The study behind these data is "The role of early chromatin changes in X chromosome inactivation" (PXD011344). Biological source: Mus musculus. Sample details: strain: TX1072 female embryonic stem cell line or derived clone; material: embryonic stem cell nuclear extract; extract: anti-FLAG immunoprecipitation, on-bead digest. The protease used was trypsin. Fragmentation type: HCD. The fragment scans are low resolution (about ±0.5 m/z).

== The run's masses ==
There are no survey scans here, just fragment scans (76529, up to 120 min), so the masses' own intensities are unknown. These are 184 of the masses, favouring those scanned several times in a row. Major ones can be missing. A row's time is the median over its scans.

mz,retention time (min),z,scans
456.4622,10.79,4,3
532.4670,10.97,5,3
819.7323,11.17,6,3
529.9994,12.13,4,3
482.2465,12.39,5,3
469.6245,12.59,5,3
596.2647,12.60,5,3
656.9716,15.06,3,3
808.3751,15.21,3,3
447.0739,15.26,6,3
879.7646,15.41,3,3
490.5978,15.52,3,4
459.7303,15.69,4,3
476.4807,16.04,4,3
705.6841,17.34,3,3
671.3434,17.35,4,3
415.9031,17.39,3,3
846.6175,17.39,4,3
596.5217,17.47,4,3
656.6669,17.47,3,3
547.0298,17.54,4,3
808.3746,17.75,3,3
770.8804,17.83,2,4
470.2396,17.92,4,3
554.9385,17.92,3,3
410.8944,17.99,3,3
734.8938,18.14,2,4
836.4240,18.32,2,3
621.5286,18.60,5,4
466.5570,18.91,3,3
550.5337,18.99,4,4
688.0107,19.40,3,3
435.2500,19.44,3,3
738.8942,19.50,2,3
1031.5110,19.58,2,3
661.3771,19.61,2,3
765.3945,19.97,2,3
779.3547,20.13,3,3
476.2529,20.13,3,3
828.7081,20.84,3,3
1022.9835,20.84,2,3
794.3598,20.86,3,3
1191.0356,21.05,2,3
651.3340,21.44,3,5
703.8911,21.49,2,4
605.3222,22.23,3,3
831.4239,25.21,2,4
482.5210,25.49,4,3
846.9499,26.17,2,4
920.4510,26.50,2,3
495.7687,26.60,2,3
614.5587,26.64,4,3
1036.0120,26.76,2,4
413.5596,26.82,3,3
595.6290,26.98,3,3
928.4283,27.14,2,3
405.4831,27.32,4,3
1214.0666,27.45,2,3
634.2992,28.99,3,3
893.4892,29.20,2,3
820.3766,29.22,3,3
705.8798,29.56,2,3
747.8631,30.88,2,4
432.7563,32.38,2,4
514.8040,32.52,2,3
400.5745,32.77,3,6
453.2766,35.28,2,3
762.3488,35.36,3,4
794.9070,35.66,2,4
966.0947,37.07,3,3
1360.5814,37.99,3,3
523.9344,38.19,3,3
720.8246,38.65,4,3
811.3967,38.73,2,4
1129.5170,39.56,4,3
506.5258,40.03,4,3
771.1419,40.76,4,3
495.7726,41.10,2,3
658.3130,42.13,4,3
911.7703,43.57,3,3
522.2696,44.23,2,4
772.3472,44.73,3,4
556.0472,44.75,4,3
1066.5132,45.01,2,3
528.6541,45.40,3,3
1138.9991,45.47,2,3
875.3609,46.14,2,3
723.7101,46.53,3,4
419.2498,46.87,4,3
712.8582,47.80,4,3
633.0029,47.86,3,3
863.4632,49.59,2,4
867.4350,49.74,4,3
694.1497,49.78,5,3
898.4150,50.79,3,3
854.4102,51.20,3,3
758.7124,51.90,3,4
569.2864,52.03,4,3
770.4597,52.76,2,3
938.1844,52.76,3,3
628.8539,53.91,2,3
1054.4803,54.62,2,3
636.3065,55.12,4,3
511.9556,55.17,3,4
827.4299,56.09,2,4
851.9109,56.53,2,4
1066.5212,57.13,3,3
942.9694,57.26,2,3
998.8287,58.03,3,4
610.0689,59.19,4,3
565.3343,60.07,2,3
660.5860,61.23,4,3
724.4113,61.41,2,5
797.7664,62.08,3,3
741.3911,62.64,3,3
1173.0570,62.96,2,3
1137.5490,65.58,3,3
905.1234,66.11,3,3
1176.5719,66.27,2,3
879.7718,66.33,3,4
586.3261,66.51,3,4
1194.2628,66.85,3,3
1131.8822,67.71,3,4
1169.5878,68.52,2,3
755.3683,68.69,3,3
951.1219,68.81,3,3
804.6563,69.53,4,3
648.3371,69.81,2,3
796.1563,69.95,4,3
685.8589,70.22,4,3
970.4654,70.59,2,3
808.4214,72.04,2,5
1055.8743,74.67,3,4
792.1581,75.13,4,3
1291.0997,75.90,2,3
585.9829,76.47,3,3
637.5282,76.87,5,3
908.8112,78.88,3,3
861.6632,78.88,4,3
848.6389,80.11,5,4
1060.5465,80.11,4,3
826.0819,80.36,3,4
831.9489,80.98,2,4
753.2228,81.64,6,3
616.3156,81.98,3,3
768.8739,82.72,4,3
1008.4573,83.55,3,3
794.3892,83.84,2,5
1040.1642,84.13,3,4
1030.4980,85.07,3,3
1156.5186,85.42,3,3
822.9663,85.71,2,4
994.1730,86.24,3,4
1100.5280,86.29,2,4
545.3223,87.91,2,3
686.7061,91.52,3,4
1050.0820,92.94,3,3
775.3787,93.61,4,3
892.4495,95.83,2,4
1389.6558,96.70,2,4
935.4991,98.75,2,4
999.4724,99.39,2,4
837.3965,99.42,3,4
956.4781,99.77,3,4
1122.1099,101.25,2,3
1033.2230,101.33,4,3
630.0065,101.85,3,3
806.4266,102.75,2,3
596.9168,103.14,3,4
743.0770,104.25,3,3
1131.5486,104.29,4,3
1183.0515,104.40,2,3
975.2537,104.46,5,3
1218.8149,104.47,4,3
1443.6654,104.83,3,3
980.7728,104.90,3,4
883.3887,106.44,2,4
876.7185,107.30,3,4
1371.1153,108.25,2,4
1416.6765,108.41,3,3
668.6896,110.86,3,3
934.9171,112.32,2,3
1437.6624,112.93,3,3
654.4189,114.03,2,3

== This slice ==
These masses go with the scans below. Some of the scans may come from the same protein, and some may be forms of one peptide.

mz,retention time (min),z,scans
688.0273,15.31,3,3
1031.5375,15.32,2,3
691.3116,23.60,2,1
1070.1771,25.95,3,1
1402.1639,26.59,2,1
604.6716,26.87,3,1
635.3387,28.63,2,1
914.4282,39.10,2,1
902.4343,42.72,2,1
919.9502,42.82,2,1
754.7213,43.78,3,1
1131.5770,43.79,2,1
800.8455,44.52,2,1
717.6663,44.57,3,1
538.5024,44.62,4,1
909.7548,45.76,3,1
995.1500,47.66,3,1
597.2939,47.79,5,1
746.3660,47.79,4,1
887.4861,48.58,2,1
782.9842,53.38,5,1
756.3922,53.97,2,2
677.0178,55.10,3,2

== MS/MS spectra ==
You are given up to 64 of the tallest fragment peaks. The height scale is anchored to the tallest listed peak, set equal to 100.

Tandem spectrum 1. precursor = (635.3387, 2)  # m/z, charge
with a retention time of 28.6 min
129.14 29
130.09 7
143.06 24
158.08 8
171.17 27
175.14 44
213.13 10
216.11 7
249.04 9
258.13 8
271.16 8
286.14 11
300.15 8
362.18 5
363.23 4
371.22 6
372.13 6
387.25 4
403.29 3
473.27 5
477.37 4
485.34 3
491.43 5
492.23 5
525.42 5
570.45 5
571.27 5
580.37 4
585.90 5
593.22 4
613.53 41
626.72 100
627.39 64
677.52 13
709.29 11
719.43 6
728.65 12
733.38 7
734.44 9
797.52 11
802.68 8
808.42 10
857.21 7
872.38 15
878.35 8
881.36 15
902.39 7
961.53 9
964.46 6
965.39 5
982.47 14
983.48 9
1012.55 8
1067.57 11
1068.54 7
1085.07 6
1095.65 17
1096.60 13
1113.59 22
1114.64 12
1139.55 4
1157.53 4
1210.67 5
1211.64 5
Best match: RTSQGFGFTLR
Estimated confidence: 0.99
Other contenders: -
Source protein: Rho GTPase-activating protein 21 (Arhgap21, Q6DFV3)
Fragment assignments:
  129.14 a1
  158.08 y1-17
  175.14 y1
  258.13 b2
  271.16 y2-17
  473.27 b4
  593.22 y5
  626.72 prec-18^2+
  677.52 b6
  734.44 b7
  797.52 y7
  881.36 b8
  964.46 b9-18
  982.47 b9
  983.48 b9 M+1
  1012.55 y9
  1067.57 a10
  1095.65 b10
  1096.60 b10 M+1
  1113.59 y10
  1114.64 y10 M+1

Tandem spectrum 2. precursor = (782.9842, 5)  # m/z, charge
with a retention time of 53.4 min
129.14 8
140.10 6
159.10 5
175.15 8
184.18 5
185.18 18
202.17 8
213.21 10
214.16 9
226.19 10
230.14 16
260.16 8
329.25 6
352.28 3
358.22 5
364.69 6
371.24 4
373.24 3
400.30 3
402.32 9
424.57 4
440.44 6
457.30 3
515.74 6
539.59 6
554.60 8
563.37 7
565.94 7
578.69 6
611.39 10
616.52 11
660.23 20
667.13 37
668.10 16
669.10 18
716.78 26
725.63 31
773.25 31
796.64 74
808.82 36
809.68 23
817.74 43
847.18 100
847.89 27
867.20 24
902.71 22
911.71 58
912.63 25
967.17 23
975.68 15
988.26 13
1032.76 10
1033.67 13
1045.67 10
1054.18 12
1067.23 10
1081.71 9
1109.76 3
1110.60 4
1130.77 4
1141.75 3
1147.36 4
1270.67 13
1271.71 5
Best match: QTPQPLRHQSYILAVNDQETGSDTTCWLPNDARR
Estimated confidence: 0.90
Other contenders: -
Source protein: Rho GTPase-activating protein 21 (Arhgap21, Q6DFV3)
Fragment assignments:
  159.10 imm W
  175.15 y1
  202.17 a2
  213.21 b2-17
  230.14 b2
  364.69 y6^2+
  402.32 y3
  565.94 y9^2+
  616.52 y10^2+
  667.13 y11^2+
  669.10 b11^2+
  725.63 b12^2+
  796.64 y14^2+
  817.74 b14^2+
  847.18 y15^2+
  867.20 b15^2+
  911.71 y16^2+
  975.68 y17^2+
  1032.76 y18^2+
  1045.67 b18^2+

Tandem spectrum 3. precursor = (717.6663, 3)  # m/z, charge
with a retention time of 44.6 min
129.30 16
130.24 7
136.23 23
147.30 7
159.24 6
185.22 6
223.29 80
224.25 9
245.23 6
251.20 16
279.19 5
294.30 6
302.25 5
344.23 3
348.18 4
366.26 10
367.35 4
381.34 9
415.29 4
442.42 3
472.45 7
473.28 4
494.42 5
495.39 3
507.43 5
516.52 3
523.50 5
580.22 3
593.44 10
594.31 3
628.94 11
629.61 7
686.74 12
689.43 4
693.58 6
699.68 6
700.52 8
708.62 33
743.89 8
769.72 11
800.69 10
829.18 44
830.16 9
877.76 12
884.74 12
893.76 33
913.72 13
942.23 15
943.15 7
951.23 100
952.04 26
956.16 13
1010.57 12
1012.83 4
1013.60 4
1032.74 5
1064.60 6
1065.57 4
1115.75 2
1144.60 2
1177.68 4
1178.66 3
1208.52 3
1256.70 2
Best match: SYDEGLDDYREDAKLSFK
Estimated confidence: 0.99
Other contenders: -
Source protein: Rho GTPase-activating protein 21 (Arhgap21, Q6DFV3)
Fragment assignments:
  129.30 y1-18
  136.23 imm Y
  147.30 y1
  223.29 a2
  251.20 b2
  294.30 y2
  348.18 b3-18
  366.26 b3
  381.34 y3
  494.42 y4
  628.94 y10^2+
  686.74 y11^2+
  693.58 y6
  743.89 y12^2+
  800.69 y13^2+
  829.18 y14^2+
  884.74 y15-18^2+
  893.76 y15^2+
  942.23 y16-18^2+
  951.23 y16^2+
  1032.74 y17^2+
  1256.70 y10

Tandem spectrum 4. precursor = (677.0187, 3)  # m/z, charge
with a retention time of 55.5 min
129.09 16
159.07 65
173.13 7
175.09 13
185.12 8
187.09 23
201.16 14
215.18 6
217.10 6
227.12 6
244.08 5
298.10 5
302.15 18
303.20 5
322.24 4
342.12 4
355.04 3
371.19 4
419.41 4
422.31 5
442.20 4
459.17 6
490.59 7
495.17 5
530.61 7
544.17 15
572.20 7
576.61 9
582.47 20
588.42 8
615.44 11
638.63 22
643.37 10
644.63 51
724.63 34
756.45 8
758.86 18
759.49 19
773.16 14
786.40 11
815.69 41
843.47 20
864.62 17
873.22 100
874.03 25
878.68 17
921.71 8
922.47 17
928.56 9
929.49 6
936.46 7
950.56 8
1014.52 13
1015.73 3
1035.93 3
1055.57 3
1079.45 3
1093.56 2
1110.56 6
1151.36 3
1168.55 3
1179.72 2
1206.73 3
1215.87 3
Best match: SVDIS(+79.97)PTRLHSLALHFR
Estimated confidence: 0.95
Other contenders: -
Source protein: FERM domain-containing protein 4A (Frmd4a, Q8BIE6)
Fragment assignments:
  159.07 a2
  175.09 y1
  187.09 b2
  302.15 b3
  422.31 y7^2+
  442.20 y3-17
  459.17 y3
  572.20 y4
  576.61 y14^3+
  588.42 b11-98^2+
  643.37 y5
  644.63 prec-98^3+
  724.63 y12^2+
  756.45 y6
  758.86 y13-98^2+
  786.40 b14^2+
  815.69 y14-98^2+
  843.47 y7
  864.62 y14^2+
  873.22 y15-98^2+
  922.47 y15^2+ or y16-98^2+
  936.46 b8
  1093.56 y9
  1168.55 b10-18

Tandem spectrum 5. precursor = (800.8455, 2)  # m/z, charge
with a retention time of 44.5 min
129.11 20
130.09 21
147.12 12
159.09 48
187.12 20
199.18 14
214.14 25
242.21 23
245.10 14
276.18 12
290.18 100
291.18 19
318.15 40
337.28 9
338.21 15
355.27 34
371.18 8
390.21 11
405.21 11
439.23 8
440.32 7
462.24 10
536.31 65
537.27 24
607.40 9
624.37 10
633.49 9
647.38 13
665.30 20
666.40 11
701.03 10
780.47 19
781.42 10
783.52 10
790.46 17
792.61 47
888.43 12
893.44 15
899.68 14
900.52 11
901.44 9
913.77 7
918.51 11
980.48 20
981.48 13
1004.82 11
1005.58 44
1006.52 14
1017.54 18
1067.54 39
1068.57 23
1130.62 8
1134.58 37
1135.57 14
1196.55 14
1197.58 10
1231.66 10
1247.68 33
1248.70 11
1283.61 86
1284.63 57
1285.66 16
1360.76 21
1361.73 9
Best match: MWSESSLDEPYEK
Estimated confidence: 0.99
Other contenders: -
Source protein: FERM domain-containing protein 4A (Frmd4a, Q8BIE6)
Fragment assignments:
  129.11 y1-18
  130.09 y1-17
  147.12 y1
  159.09 imm W
  276.18 y2
  290.18 a2
  318.15 b2
  405.21 b3
  439.23 y3
  536.31 y4
  537.27 y4 M+1
  633.49 y11-18^2+
  647.38 y5-18
  665.30 y5
  666.40 y5 M+1
  780.47 y6
  781.42 y6 M+1
  893.44 y7
  980.48 y8
  981.48 y8 M+1
  1067.54 y9
  1068.57 y9 M+1
  1196.55 y10
  1197.58 y10 M+1
  1283.61 y11
  1284.63 y11 M+1

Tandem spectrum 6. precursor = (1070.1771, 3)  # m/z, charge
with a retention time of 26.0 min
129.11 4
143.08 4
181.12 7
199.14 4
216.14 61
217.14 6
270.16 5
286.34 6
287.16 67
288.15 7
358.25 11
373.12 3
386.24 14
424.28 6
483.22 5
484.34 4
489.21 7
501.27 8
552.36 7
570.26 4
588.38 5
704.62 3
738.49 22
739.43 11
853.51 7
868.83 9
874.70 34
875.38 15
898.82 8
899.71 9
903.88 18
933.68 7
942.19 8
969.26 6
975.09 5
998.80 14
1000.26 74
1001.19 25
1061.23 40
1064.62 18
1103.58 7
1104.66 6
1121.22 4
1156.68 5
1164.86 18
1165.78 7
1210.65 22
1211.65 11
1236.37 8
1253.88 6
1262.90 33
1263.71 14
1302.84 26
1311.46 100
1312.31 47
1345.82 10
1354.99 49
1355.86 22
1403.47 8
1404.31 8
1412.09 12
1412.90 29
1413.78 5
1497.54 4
Best match: SQAVDSPPVSVNHYSANSHQHIDWKNYK
Estimated confidence: 0.90
Other contenders: -
Source protein: Rho GTPase-activating protein 21 (Arhgap21, Q6DFV3)
Fragment assignments:
  129.11 y1-18
  199.14 b2-17
  216.14 b2
  270.16 b3-17
  287.16 b3
  358.25 a4
  386.24 b4
  424.28 y3
  483.22 b5-18
  501.27 b5
  552.36 y4
  570.26 b6-18
  588.38 b6
  738.49 y5
  739.43 y5 M+1
  874.70 y22^3+
  903.88 y23^3+
  975.09 y25^3+
  998.80 y26^3+
  1064.62 prec-18^3+
  1103.58 y8
  1104.66 y8 M+1
  1121.22 y18^2+
  1164.86 y19^2+
  1236.37 b23^2+
  1262.90 y21^2+
  1311.46 y22^2+
  1345.82 y23-18^2+
  1354.99 y23^2+
  1412.09 y24^2+
  1497.54 y26^2+

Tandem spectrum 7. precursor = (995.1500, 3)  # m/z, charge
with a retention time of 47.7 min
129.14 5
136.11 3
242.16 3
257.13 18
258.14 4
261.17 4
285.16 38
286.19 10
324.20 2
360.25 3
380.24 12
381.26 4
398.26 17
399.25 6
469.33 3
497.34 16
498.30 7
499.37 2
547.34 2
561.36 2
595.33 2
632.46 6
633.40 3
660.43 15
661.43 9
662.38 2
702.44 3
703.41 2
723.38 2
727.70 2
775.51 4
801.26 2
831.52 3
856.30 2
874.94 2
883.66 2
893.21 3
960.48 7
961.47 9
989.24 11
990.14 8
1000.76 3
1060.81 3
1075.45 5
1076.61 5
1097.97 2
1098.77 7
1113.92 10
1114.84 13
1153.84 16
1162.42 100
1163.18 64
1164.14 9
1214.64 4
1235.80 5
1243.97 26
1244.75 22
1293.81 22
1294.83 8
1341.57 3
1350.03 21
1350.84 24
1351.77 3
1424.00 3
Best match: HFIVYPPESAIQ(+0.98)FSYKDEENGNRGGK
Estimated confidence: 0.35
Other contenders: HFIVYPPESAIQFSYKDEEN(+0.98)GNRGGK 0.25; HFIVYPPESAIQFSYKDEENGN(+0.98)RGGK 0.15; HFIVYPPESAIQFSYKDEENGNRGGK picked at isotope +1 0.05; something else 0.20
Source protein: Rho GTPase-activating protein 21 (Arhgap21, Q6DFV3), if the peptide is right
Fragment assignments (best match):
  129.14 y1-18
  136.11 imm Y
  257.13 a2
  261.17 y3
  285.16 b2
  380.24 b3-18
  381.26 b3-18 M+1
  398.26 b3
  469.33 a4
  497.34 b4
  660.43 b5
  702.44 y7
  831.52 y8
  960.48 y9
  989.24 prec-18^3+
  1075.45 y10
  1113.92 y20^2+
  1153.84 y21-18^2+
  1162.42 y21^2+
  1243.97 y22^2+
  1293.81 y23^2+
  1350.03 y24^2+
  1424.00 y25^2+

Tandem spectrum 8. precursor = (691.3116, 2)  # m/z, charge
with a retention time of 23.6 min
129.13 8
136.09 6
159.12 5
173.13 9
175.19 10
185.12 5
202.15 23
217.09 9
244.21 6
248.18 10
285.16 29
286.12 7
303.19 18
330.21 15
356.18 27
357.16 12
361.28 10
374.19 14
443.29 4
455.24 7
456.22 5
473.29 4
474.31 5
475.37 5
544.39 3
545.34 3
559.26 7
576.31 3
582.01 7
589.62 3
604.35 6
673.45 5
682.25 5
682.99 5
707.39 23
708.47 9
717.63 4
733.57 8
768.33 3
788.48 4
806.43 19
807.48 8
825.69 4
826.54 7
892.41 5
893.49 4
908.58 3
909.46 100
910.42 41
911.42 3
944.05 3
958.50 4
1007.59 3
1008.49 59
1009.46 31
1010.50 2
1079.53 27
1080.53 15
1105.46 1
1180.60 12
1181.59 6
Best match: SNTAVCVCNESVR
Estimated confidence: 0.98
Other contenders: -
Source protein: Rho GTPase-activating protein 21 (Arhgap21, Q6DFV3)
Fragment assignments:
  175.19 y1
  185.12 b2-17
  202.15 b2
  285.16 b3-18
  303.19 b3
  356.18 b4-18
  361.28 y3
  374.19 b4
  559.26 b6-17
  576.31 b6
  604.35 y5
  707.39 y6
  708.47 y6 M+1
  788.48 y7-18
  806.43 y7
  807.48 y7 M+1
  909.46 y8
  910.42 y8 M+1
  1008.49 y9
  1009.46 y9 M+1
  1079.53 y10
  1080.53 y10 M+1
  1180.60 y11
  1181.59 y11 M+1

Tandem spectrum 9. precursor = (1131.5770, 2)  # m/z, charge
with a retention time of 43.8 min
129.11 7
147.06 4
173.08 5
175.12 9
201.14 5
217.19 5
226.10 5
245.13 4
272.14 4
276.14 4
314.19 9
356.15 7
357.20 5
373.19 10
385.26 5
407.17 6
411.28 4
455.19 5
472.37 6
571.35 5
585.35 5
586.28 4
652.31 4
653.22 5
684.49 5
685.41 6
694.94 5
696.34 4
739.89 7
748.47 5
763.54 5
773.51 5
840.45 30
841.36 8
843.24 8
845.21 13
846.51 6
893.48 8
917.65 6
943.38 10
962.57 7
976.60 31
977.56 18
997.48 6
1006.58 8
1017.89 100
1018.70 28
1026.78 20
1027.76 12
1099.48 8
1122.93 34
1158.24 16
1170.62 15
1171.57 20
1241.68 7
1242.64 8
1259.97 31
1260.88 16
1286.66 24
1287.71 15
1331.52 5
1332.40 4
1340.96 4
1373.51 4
Best match: LDSLRAASQSAADYNQVVPTR
Estimated confidence: 0.99
Other contenders: -
Source protein: Rho GTPase-activating protein 21 (Arhgap21, Q6DFV3)
Fragment assignments:
  175.12 y1
  201.14 a2
  276.14 y2
  356.15 y3-17
  373.19 y3
  411.28 b4-18
  455.19 y4-17
  472.37 y4
  571.35 y5
  585.35 b5
  917.65 y17^2+
  976.60 y8
  977.56 y8 M+1
  1017.89 y19^2+
  1122.93 prec-18^2+
  1171.57 b12
  1286.66 b13
  1287.71 b13 M+1

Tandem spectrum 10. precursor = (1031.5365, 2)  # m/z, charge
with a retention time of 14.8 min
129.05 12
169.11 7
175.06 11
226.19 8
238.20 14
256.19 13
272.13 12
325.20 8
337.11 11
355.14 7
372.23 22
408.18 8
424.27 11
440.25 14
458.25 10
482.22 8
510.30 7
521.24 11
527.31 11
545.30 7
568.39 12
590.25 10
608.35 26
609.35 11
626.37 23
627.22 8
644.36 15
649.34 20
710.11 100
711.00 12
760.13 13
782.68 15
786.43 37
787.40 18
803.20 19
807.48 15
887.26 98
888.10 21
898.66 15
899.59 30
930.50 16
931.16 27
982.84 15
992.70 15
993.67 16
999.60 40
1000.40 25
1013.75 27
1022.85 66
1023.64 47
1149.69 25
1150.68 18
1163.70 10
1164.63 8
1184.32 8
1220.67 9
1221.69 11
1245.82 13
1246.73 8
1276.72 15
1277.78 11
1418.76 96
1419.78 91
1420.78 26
Best match: TTSPASVPTAHLIHQTTGSR
Estimated confidence: 0.99
Other contenders: -
Source protein: Rho GTPase-activating protein 21 (Arhgap21, Q6DFV3)
Fragment assignments:
  175.06 y1 or a2
  272.13 b3-18
  440.25 b5-18
  458.25 b5
  521.24 y5
  527.31 b6-18
  545.30 b6
  626.37 b7-18
  627.22 b7-18 M+1
  644.36 b7
  649.34 y6
  710.11 y13^2+
  786.43 y7
  787.40 y7 M+1
  803.20 y15^2+
  887.26 y17^2+
  899.59 y8
  930.50 y18^2+
  1022.85 prec-18^2+
  1149.69 y10
  1150.68 y10 M+1
  1163.70 b12
  1164.63 b12 M+1
  1220.67 y11
  1276.72 b13
  1277.78 b13 M+1
  1418.76 y13
  1419.78 y13 M+1

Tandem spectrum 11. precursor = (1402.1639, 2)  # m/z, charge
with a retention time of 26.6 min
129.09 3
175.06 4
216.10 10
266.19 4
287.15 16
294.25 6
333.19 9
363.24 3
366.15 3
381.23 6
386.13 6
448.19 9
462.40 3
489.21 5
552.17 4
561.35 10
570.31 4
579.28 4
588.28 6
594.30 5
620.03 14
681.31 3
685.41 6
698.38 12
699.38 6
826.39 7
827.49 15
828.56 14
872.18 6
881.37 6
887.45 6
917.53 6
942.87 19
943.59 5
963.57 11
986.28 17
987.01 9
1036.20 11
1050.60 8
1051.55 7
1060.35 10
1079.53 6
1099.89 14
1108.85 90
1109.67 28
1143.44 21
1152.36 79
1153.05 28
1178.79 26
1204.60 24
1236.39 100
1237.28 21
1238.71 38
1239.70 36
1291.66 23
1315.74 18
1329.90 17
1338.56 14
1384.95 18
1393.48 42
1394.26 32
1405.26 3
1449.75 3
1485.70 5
Relative to scan 6, this peptide measures about 405.20 Da lighter. The peaks in common include scan 6's b2, b3, b4, b6 and b23^2+. Shifted by that mass, divided by the ion's charge: that scan's y5 to 333.19 (y2 here), y8 to 698.38 (y5 here), y21^2+ to 1060.35 (y18^2+ here), y22^2+ to 1108.85 (y19^2+ here), y23^2+ to 1152.36 (y20^2+ here).
Best match: SQAVDSPPVSVNHYSANSHQHIDWK
Estimated confidence: 0.99
Other contenders: -
Source protein: Rho GTPase-activating protein 21 (Arhgap21, Q6DFV3)
Fragment assignments:
  129.09 y1-18
  216.10 b2
  287.15 b3
  333.19 y2
  386.13 b4
  448.19 y3
  561.35 y4
  570.31 b6-18
  588.28 b6
  681.31 y5-17
  685.41 b7
  698.38 y5
  699.38 y5 M+1
  826.39 y6
  881.37 b9
  963.57 y7
  1050.60 y8 or b11-17
  1060.35 y18^2+
  1108.85 y19^2+
  1152.36 y20^2+
  1178.79 b22^2+
  1236.39 b23^2+
  1393.48 prec-18^2+
  1485.70 y12

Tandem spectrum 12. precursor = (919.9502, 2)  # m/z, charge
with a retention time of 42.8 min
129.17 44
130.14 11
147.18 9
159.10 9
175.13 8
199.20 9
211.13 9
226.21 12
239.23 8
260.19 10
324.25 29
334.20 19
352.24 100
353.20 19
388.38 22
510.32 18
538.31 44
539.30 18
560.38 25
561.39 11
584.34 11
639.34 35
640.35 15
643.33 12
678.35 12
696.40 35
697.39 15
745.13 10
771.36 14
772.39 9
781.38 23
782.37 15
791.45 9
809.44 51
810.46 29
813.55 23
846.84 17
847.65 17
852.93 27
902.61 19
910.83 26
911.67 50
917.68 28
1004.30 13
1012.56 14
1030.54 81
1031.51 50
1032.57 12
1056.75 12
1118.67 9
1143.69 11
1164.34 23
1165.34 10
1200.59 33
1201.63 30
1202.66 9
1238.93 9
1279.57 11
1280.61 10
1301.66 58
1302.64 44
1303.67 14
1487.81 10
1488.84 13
Best match: (+42.01)-ATHWTGLPEEDGDKLK
Estimated confidence: 0.99
Other contenders: -
Source protein: Rho GTPase-activating protein 21 (Arhgap21, Q6DFV3)
Fragment assignments:
  129.17 y1-18
  147.18 y1
  159.10 imm W
  260.19 y2
  324.25 a3
  334.20 b3-18
  352.24 b3
  353.20 b3 M+1
  388.38 y3
  510.32 a4
  538.31 b4
  539.30 b4 M+1
  560.38 y5
  561.39 y5 M+1
  639.34 b5
  640.35 b5 M+1
  678.35 b6-18
  696.40 b6
  697.39 b6 M+1
  781.38 a7 or b14-18^2+
  791.45 b7-18
  809.44 b7
  810.46 b7 M+1
  910.83 prec-18^2+
  1012.56 y9-18
  1030.54 y9
  1031.51 y9 M+1
  1143.69 y10
  1200.59 y11
  1201.63 y11 M+1
  1279.57 b11
  1280.61 b11 M+1
  1301.66 y12
  1302.64 y12 M+1
  1487.81 y13

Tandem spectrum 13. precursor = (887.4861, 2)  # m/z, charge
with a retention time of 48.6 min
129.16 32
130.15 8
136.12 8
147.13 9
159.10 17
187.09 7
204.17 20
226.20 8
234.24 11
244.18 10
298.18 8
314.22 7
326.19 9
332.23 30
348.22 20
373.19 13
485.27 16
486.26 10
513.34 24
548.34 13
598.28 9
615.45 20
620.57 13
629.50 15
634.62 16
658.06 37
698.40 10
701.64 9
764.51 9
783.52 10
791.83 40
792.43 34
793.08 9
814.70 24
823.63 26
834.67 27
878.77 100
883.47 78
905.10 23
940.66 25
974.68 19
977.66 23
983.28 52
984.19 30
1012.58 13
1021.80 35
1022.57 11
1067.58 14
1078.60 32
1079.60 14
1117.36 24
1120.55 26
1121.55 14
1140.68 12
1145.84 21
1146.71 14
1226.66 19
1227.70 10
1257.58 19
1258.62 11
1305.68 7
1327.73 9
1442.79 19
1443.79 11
Best match: EGWLQFRPLVTDKGK
Estimated confidence: 0.99
Other contenders: -
Source protein: Rho GTPase-activating protein 21 (Arhgap21, Q6DFV3)
Fragment assignments:
  129.16 y1-18
  147.13 y1
  204.17 y2
  314.22 y3-18
  332.23 y3
  373.19 b3
  548.34 y5
  701.64 y12^2+
  878.77 prec-18^2+
  1226.66 b10
  1227.70 b10 M+1
  1327.73 b11
  1442.79 b12
  1443.79 b12 M+1

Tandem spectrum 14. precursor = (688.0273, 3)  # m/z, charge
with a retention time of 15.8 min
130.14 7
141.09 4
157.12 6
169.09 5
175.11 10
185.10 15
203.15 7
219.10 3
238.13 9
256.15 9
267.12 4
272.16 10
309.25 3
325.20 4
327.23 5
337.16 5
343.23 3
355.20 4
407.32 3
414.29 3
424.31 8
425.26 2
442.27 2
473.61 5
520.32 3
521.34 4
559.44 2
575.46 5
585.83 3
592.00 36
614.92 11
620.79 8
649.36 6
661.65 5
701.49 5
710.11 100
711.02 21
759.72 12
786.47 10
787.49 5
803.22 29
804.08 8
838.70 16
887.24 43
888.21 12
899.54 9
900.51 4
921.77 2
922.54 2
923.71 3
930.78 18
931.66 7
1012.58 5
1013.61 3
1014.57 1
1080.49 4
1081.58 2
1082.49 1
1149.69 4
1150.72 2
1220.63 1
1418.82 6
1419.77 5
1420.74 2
Same neutral mass as scan 10, in a different charge state. The peaks in common include scan 10's y8, y10, y11, y13, y13^2+, y15^2+, y17^2+ and y18^2+.
Best match: TTSPASVPTAHLIHQTTGSR
Estimated confidence: 0.99
Other contenders: -
Source protein: Rho GTPase-activating protein 21 (Arhgap21, Q6DFV3)
Fragment assignments:
  157.12 y1-18
  175.11 y1
  185.10 b2-18
  203.15 b2
  272.16 b3-18
  325.20 y6^2+
  521.34 y5
  575.46 y10^2+
  592.00 y17^3+
  614.92 y18-18^3+
  620.79 y18^3+
  649.36 y6
  661.65 y12^2+
  710.11 y13^2+
  759.72 y14^2+
  786.47 y7
  787.49 y7 M+1
  803.22 y15^2+
  838.70 y16^2+
  887.24 y17^2+
  899.54 y8
  900.51 y8 M+1
  930.78 y18^2+
  1012.58 y9
  1013.61 y9 M+1
  1149.69 y10
  1150.72 y10 M+1
  1220.63 y11
  1418.82 y13
  1419.77 y13 M+1

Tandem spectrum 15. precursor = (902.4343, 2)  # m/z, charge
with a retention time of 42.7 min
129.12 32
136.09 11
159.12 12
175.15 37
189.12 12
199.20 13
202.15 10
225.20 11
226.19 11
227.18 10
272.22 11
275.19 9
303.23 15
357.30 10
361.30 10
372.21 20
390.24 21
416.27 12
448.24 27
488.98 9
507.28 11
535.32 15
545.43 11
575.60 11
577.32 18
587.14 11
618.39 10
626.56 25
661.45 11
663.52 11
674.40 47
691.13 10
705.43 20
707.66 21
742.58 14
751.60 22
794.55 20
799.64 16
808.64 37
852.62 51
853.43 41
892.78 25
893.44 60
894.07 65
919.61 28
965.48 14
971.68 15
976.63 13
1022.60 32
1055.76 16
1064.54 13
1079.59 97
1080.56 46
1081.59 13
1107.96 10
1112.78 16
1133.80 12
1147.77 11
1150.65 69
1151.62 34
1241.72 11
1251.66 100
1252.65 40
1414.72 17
Best match: TSNSYTAGGLFKESWR
Estimated confidence: 0.99
Other contenders: -
Source protein: FERM domain-containing protein 4A (Frmd4a, Q8BIE6)
Fragment assignments:
  136.09 imm Y
  159.12 imm W
  175.15 y1
  189.12 b2
  275.19 a3
  303.23 b3
  361.30 y2
  372.21 b4-18
  390.24 b4
  448.24 y3
  535.32 b5-18
  577.32 y4
  626.56 y11^2+
  705.43 y5
  742.58 y13-18^2+
  751.60 y13^2+
  808.64 y14^2+
  852.62 y6
  893.44 prec-18^2+
  965.48 y7
  1022.60 y8
  1079.59 y9
  1080.56 y9 M+1
  1150.65 y10
  1151.62 y10 M+1
  1251.66 y11
  1252.65 y11 M+1
  1414.72 y12

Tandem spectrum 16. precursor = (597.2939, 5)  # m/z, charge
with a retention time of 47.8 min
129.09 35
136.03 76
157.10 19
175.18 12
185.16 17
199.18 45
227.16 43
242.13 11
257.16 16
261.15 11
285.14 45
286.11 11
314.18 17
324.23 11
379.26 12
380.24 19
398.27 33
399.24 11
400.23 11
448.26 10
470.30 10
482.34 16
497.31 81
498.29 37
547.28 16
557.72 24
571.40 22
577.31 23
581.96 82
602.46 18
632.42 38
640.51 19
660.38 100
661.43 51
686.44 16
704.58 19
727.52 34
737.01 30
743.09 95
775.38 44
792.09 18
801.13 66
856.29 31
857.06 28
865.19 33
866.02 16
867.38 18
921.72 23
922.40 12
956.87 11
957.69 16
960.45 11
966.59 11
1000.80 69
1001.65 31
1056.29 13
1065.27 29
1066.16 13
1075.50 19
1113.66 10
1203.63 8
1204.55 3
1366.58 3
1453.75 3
Best match: HFIVYPPESAIQFSYKDEENGNRGGK
Estimated confidence: 0.99
Other contenders: -
Source protein: Rho GTPase-activating protein 21 (Arhgap21, Q6DFV3)
Fragment assignments:
  129.09 y1-18
  136.03 imm Y
  257.16 a2
  261.15 y3
  285.14 b2
  379.26 b6^2+
  380.24 b3-18
  398.27 b3
  399.24 b3 M+1
  497.31 b4
  498.29 b4 M+1
  577.31 y15^3+
  602.46 y11^2+
  660.38 b5
  661.43 b5 M+1
  727.52 y13^2+
  743.09 y20^3+
  775.38 y21^3+
  792.09 y14-18^2+
  801.13 y14^2+
  856.29 b22^3+
  865.19 y15^2+
  921.72 y16^2+
  956.87 y17^2+
  960.45 y9
  1000.80 y18^2+
  1065.27 y19^2+
  1075.50 y10
  1113.66 y20^2+
  1203.63 y11
  1204.55 y11 M+1
  1366.58 y12
  1453.75 y13

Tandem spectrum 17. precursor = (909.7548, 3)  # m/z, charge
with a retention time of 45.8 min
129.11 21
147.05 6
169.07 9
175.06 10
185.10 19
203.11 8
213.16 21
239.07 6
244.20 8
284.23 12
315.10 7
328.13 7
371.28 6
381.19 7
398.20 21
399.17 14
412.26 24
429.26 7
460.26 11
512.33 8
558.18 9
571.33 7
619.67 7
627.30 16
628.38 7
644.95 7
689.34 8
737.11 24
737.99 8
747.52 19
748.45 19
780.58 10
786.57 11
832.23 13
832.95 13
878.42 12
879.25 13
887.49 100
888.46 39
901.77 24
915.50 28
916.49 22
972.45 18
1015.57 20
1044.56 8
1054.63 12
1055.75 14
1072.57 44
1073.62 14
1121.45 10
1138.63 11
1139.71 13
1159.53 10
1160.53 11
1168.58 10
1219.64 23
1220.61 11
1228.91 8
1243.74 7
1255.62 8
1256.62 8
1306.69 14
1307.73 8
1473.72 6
Best match: NKDGKDQGEPVSPSEDEPFSWPGPK
Estimated confidence: 0.99
Other contenders: -
Source protein: Rho GTPase-activating protein 21 (Arhgap21, Q6DFV3)
Fragment assignments:
  129.11 y1-18
  147.05 y1
  244.20 y2
  284.23 y3-17
  381.19 y4-17
  398.20 y4
  644.95 y11^2+
  737.11 y13^2+
  780.58 y14^2+
  786.57 b7
  878.42 y16^2+
  915.50 y8
  972.45 b9
  1044.56 y9
  1072.57 b20^2+
  1159.53 y10
  1168.58 b11
  1255.62 b12
  1256.62 b12 M+1

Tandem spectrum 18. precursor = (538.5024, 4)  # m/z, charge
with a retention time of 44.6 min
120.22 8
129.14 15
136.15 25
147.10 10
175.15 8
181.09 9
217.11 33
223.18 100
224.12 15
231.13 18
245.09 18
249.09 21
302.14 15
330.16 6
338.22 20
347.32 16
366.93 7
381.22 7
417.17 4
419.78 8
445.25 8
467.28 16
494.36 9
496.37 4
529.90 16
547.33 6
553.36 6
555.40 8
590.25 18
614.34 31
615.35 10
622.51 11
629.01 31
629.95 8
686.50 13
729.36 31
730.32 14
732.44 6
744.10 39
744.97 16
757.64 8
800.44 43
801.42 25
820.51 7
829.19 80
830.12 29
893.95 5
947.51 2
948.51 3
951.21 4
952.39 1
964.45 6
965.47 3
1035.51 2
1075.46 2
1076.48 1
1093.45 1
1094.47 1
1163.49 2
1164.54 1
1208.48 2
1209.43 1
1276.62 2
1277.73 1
Same neutral mass as scan 3, in a different charge state and at about the same time. Recurring here: scan 3's y3, y4, y10^2+, y11^2+, y12^2+, y13^2+, y14^2+ and y16^2+.
Best match: SYDEGLDDYREDAKLSFK
Estimated confidence: 0.99
Other contenders: -
Source protein: Rho GTPase-activating protein 21 (Arhgap21, Q6DFV3)
Fragment assignments:
  120.22 imm F
  129.14 y1-18
  136.15 imm Y
  147.10 y1
  223.18 a2
  338.22 a3
  347.32 y6^2+
  381.22 y3
  419.78 y10^3+
  494.36 y4
  496.37 y12^3+
  529.90 b9^2+
  622.51 y5
  629.01 y10^2+
  686.50 y11^2+
  744.10 y12^2+
  800.44 y13^2+
  829.19 y14^2+
  951.21 y16^2+

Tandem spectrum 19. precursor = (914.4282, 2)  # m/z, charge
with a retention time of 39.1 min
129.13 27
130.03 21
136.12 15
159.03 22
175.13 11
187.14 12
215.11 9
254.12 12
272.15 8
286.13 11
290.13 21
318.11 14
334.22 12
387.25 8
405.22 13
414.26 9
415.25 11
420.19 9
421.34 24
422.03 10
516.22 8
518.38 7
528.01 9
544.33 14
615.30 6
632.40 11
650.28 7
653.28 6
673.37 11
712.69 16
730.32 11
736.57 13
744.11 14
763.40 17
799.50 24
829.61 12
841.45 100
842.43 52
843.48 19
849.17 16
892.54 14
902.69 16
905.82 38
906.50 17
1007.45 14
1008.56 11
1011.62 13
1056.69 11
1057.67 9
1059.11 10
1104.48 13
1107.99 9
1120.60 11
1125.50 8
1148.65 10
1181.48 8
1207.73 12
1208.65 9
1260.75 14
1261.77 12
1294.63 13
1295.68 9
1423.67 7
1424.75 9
Against scan 5, this peptide measures about 227.17 Da heavier. The peaks in common include that scan's b2 and b3. Moved by the same mass: that scan's y4 to 763.40 (y6 here), y5 to 892.54 (y7 here), y6 to 1007.45 (y8 here), y7 to 1120.60 (y9 here), y8 to 1207.73 (y10 here).
Best match: MWSESSLDEPYEKVK
Estimated confidence: 0.99
Other contenders: -
Source protein: FERM domain-containing protein 4A (Frmd4a, Q8BIE6)
Fragment assignments:
  129.13 y1-18
  136.12 imm Y
  159.03 imm W
  290.13 a2
  318.11 b2
  405.22 b3
  516.22 b4-18
  763.40 y6
  841.45 b14^2+
  849.17 y14^2+
  892.54 y7
  905.82 prec-18^2+
  1007.45 y8
  1008.56 y8 M+1
  1120.60 y9
  1207.73 y10
  1208.65 y10 M+1
  1294.63 y11
  1295.68 y11 M+1
  1423.67 y12

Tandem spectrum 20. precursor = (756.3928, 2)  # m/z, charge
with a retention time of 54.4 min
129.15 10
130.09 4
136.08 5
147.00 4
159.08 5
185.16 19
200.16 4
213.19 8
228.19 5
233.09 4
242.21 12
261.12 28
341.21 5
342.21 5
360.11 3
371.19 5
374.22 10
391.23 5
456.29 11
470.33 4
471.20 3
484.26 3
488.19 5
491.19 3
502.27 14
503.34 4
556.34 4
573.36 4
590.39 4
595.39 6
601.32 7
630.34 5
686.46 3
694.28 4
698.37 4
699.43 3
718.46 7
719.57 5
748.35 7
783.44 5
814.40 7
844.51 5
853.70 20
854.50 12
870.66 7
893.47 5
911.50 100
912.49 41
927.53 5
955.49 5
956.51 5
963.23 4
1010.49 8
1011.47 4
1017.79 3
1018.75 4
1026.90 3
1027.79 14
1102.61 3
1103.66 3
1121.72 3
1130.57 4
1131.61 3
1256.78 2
Best match: MEIQVPPSPTDVAK
Estimated confidence: 0.99
Other contenders: -
Source protein: Rho GTPase-activating protein 21 (Arhgap21, Q6DFV3)
Fragment assignments:
  129.15 y1-18
  147.00 y1
  200.16 y2-18
  233.09 a2
  261.12 b2
  374.22 b3
  456.29 y9^2+
  484.26 b4-18
  502.27 b4
  503.34 b4 M+1
  573.36 a5
  601.32 b5
  630.34 y6
  698.37 b6
  814.40 y8
  893.47 y9-18
  911.50 y9
  912.49 y9 M+1
  1010.49 y10
  1011.47 y10 M+1

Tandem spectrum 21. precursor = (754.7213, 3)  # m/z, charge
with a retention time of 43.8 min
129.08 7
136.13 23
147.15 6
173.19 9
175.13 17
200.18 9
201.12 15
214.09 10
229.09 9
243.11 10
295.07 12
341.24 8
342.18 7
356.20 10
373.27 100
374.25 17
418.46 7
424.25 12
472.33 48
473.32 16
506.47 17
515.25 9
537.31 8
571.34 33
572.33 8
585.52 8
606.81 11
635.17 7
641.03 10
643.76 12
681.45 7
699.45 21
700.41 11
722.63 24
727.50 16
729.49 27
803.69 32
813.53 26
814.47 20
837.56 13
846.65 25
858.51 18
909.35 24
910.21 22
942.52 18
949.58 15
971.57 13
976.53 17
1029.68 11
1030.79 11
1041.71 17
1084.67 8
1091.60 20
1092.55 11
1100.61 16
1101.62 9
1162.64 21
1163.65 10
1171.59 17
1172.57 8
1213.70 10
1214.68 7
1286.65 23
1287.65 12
Same neutral mass as scan 9, at another charge and at about the same time. Shared peaks include scan 9's b12, b13, y1, y3, y4, y5 and y8.
Best match: LDSLRAASQSAADYNQVVPTR
Estimated confidence: 0.99
Other contenders: -
Source protein: Rho GTPase-activating protein 21 (Arhgap21, Q6DFV3)
Fragment assignments:
  136.13 imm Y
  175.13 y1
  201.12 a2
  229.09 b2
  341.24 y6-18^2+
  356.20 y3-17
  373.27 y3
  374.25 y3 M+1
  472.33 y4
  473.32 y4 M+1
  506.47 b10-18^2+
  515.25 b10^2+
  571.34 y5
  572.33 y5 M+1
  681.45 y6-18
  699.45 y6
  700.41 y6 M+1
  727.50 b7
  803.69 y15^2+
  813.53 y7
  837.56 b16-18^2+
  846.65 b16^2+
  942.52 b9
  976.53 y8
  1029.68 b10
  1091.60 y9
  1092.55 y9 M+1
  1100.61 b11
  1101.62 b11 M+1
  1162.64 y10
  1163.65 y10 M+1
  1171.59 b12
  1172.57 b12 M+1
  1286.65 b13
  1287.65 b13 M+1

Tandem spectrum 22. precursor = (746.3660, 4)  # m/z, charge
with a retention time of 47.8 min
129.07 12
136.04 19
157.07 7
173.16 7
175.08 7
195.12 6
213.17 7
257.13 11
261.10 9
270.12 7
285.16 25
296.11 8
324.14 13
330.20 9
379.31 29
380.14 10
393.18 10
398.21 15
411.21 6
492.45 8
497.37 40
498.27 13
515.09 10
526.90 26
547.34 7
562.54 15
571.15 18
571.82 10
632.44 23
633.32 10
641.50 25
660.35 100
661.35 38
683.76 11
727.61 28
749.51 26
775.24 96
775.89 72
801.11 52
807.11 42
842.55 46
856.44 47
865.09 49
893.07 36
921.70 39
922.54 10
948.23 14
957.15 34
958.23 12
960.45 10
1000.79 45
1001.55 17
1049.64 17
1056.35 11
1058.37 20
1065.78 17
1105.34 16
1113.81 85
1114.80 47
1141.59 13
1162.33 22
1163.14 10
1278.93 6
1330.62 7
The same neutral mass as scan 16, at another charge and at about the same time. Shared peaks include that scan's y13^2+, y14^2+, y15^2+, y16^2+, y17^2+, y18^2+, y20^2+ and y21^3+.
Best match: HFIVYPPESAIQFSYKDEENGNRGGK
Estimated confidence: 0.99
Other contenders: -
Source protein: Rho GTPase-activating protein 21 (Arhgap21, Q6DFV3)
Fragment assignments:
  129.07 y1-18
  136.04 imm Y
  257.13 a2
  261.10 y3
  285.16 b2
  379.31 b6^2+
  398.21 b3
  492.45 b8^2+
  497.37 b4
  498.27 b4 M+1
  632.44 a5 or y17-18^3+
  660.35 b5
  661.35 b5 M+1
  683.76 y12^2+
  727.61 y13^2+
  775.24 y21^3+
  801.11 y14^2+
  865.09 y15^2+
  921.70 y16^2+
  957.15 y17^2+
  960.45 y9
  1000.79 y18^2+
  1058.37 y10-17
  1113.81 y20^2+
  1141.59 b10
  1162.33 y21^2+

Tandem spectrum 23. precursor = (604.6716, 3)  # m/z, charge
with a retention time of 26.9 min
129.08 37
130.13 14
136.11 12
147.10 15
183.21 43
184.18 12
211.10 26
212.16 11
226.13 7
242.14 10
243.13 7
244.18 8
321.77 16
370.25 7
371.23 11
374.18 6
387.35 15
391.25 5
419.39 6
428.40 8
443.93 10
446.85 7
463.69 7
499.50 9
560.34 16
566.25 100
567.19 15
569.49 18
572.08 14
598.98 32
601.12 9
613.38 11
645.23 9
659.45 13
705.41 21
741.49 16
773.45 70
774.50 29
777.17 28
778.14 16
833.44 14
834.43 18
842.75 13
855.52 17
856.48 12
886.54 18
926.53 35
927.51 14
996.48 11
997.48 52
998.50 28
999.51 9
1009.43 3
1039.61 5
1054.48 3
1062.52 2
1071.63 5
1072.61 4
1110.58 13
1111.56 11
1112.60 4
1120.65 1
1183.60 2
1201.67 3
Best match: KLQEIENAINENRIK
Estimated confidence: 0.99
Other contenders: -
Source protein: FERM domain-containing protein 4A (Frmd4a, Q8BIE6)
Fragment assignments:
  129.08 y1-18
  147.10 y1
  242.14 b2 or y2-18
  370.25 b3
  371.23 b6^2+
  387.35 y6^2+
  419.39 b7-18^2+
  428.40 b7^2+
  443.93 y7^2+
  463.69 b8^2+
  598.98 prec-18^3+
  601.12 y10^2+
  659.45 y5
  741.49 b6
  773.45 y6
  774.50 y6 M+1
  777.17 b13^2+ or y13-18^2+
  833.44 b14^2+ or y14-18^2+
  842.75 y14^2+
  855.52 b7
  856.48 b7 M+1
  886.54 y7
  926.53 b8
  927.51 b8 M+1
  1039.61 b9
  1071.63 y9
  1072.61 y9 M+1

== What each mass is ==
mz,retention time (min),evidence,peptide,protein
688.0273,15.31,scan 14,TTSPASVPTAHLIHQTTGSR,Arhgap21
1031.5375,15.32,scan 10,TTSPASVPTAHLIHQTTGSR,Arhgap21
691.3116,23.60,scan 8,SNTAVCVCNESVR,Arhgap21
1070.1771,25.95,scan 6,SQAVDSPPVSVNHYSANSHQHIDWKNYK,Arhgap21
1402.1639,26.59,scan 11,SQAVDSPPVSVNHYSANSHQHIDWK,Arhgap21
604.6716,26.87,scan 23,KLQEIENAINENRIK,Frmd4a
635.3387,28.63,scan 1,RTSQGFGFTLR,Arhgap21
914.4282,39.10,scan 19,MWSESSLDEPYEKVK,Frmd4a
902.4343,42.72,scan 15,TSNSYTAGGLFKESWR,Frmd4a
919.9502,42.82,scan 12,(+42.01)-ATHWTGLPEEDGDKLK,Arhgap21
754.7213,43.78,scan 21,LDSLRAASQSAADYNQVVPTR,Arhgap21
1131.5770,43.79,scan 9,LDSLRAASQSAADYNQVVPTR,Arhgap21
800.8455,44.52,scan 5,MWSESSLDEPYEK,Frmd4a
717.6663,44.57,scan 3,SYDEGLDDYREDAKLSFK,Arhgap21
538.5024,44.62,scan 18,SYDEGLDDYREDAKLSFK,Arhgap21
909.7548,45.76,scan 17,NKDGKDQGEPVSPSEDEPFSWPGPK,Arhgap21
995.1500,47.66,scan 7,HFIVYPPESAIQ(+0.98)FSYKDEENGNRGGK (only a guess),"Arhgap21, if the peptide is right"
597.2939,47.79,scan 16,HFIVYPPESAIQFSYKDEENGNRGGK,Arhgap21
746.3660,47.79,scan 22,HFIVYPPESAIQFSYKDEENGNRGGK,Arhgap21
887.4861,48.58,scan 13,EGWLQFRPLVTDKGK,Arhgap21
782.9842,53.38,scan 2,QTPQPLRHQSYILAVNDQETGSDTTCWLPNDARR,Arhgap21
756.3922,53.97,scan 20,MEIQVPPSPTDVAK,Arhgap21
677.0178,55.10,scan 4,SVDIS(+79.97)PTRLHSLALHFR,Frmd4a

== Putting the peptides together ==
- Scans 1, 2, 3, 6, 8, 9, 10, 11, 12, 13, 14, 16, 17, 18, 20, 21 and 22: 13 peptides of Rho GTPase-activating protein 21 (Arhgap21, Q6DFV3). These scans cover residues 3-18, 31-55, 61-97, 242-268, 313-332, 358-385, 407-427, 740-773, 875-892 and 929-943 of its 1945 residues. Scan 7 may belong here too.
- Scans 4, 5, 15, 19 and 23: 5 peptides of FERM domain-containing protein 4A (Frmd4a, Q8BIE6). These scans cover residues 491-505, 596-610, 675-691 and 851-866 of its 1020 residues.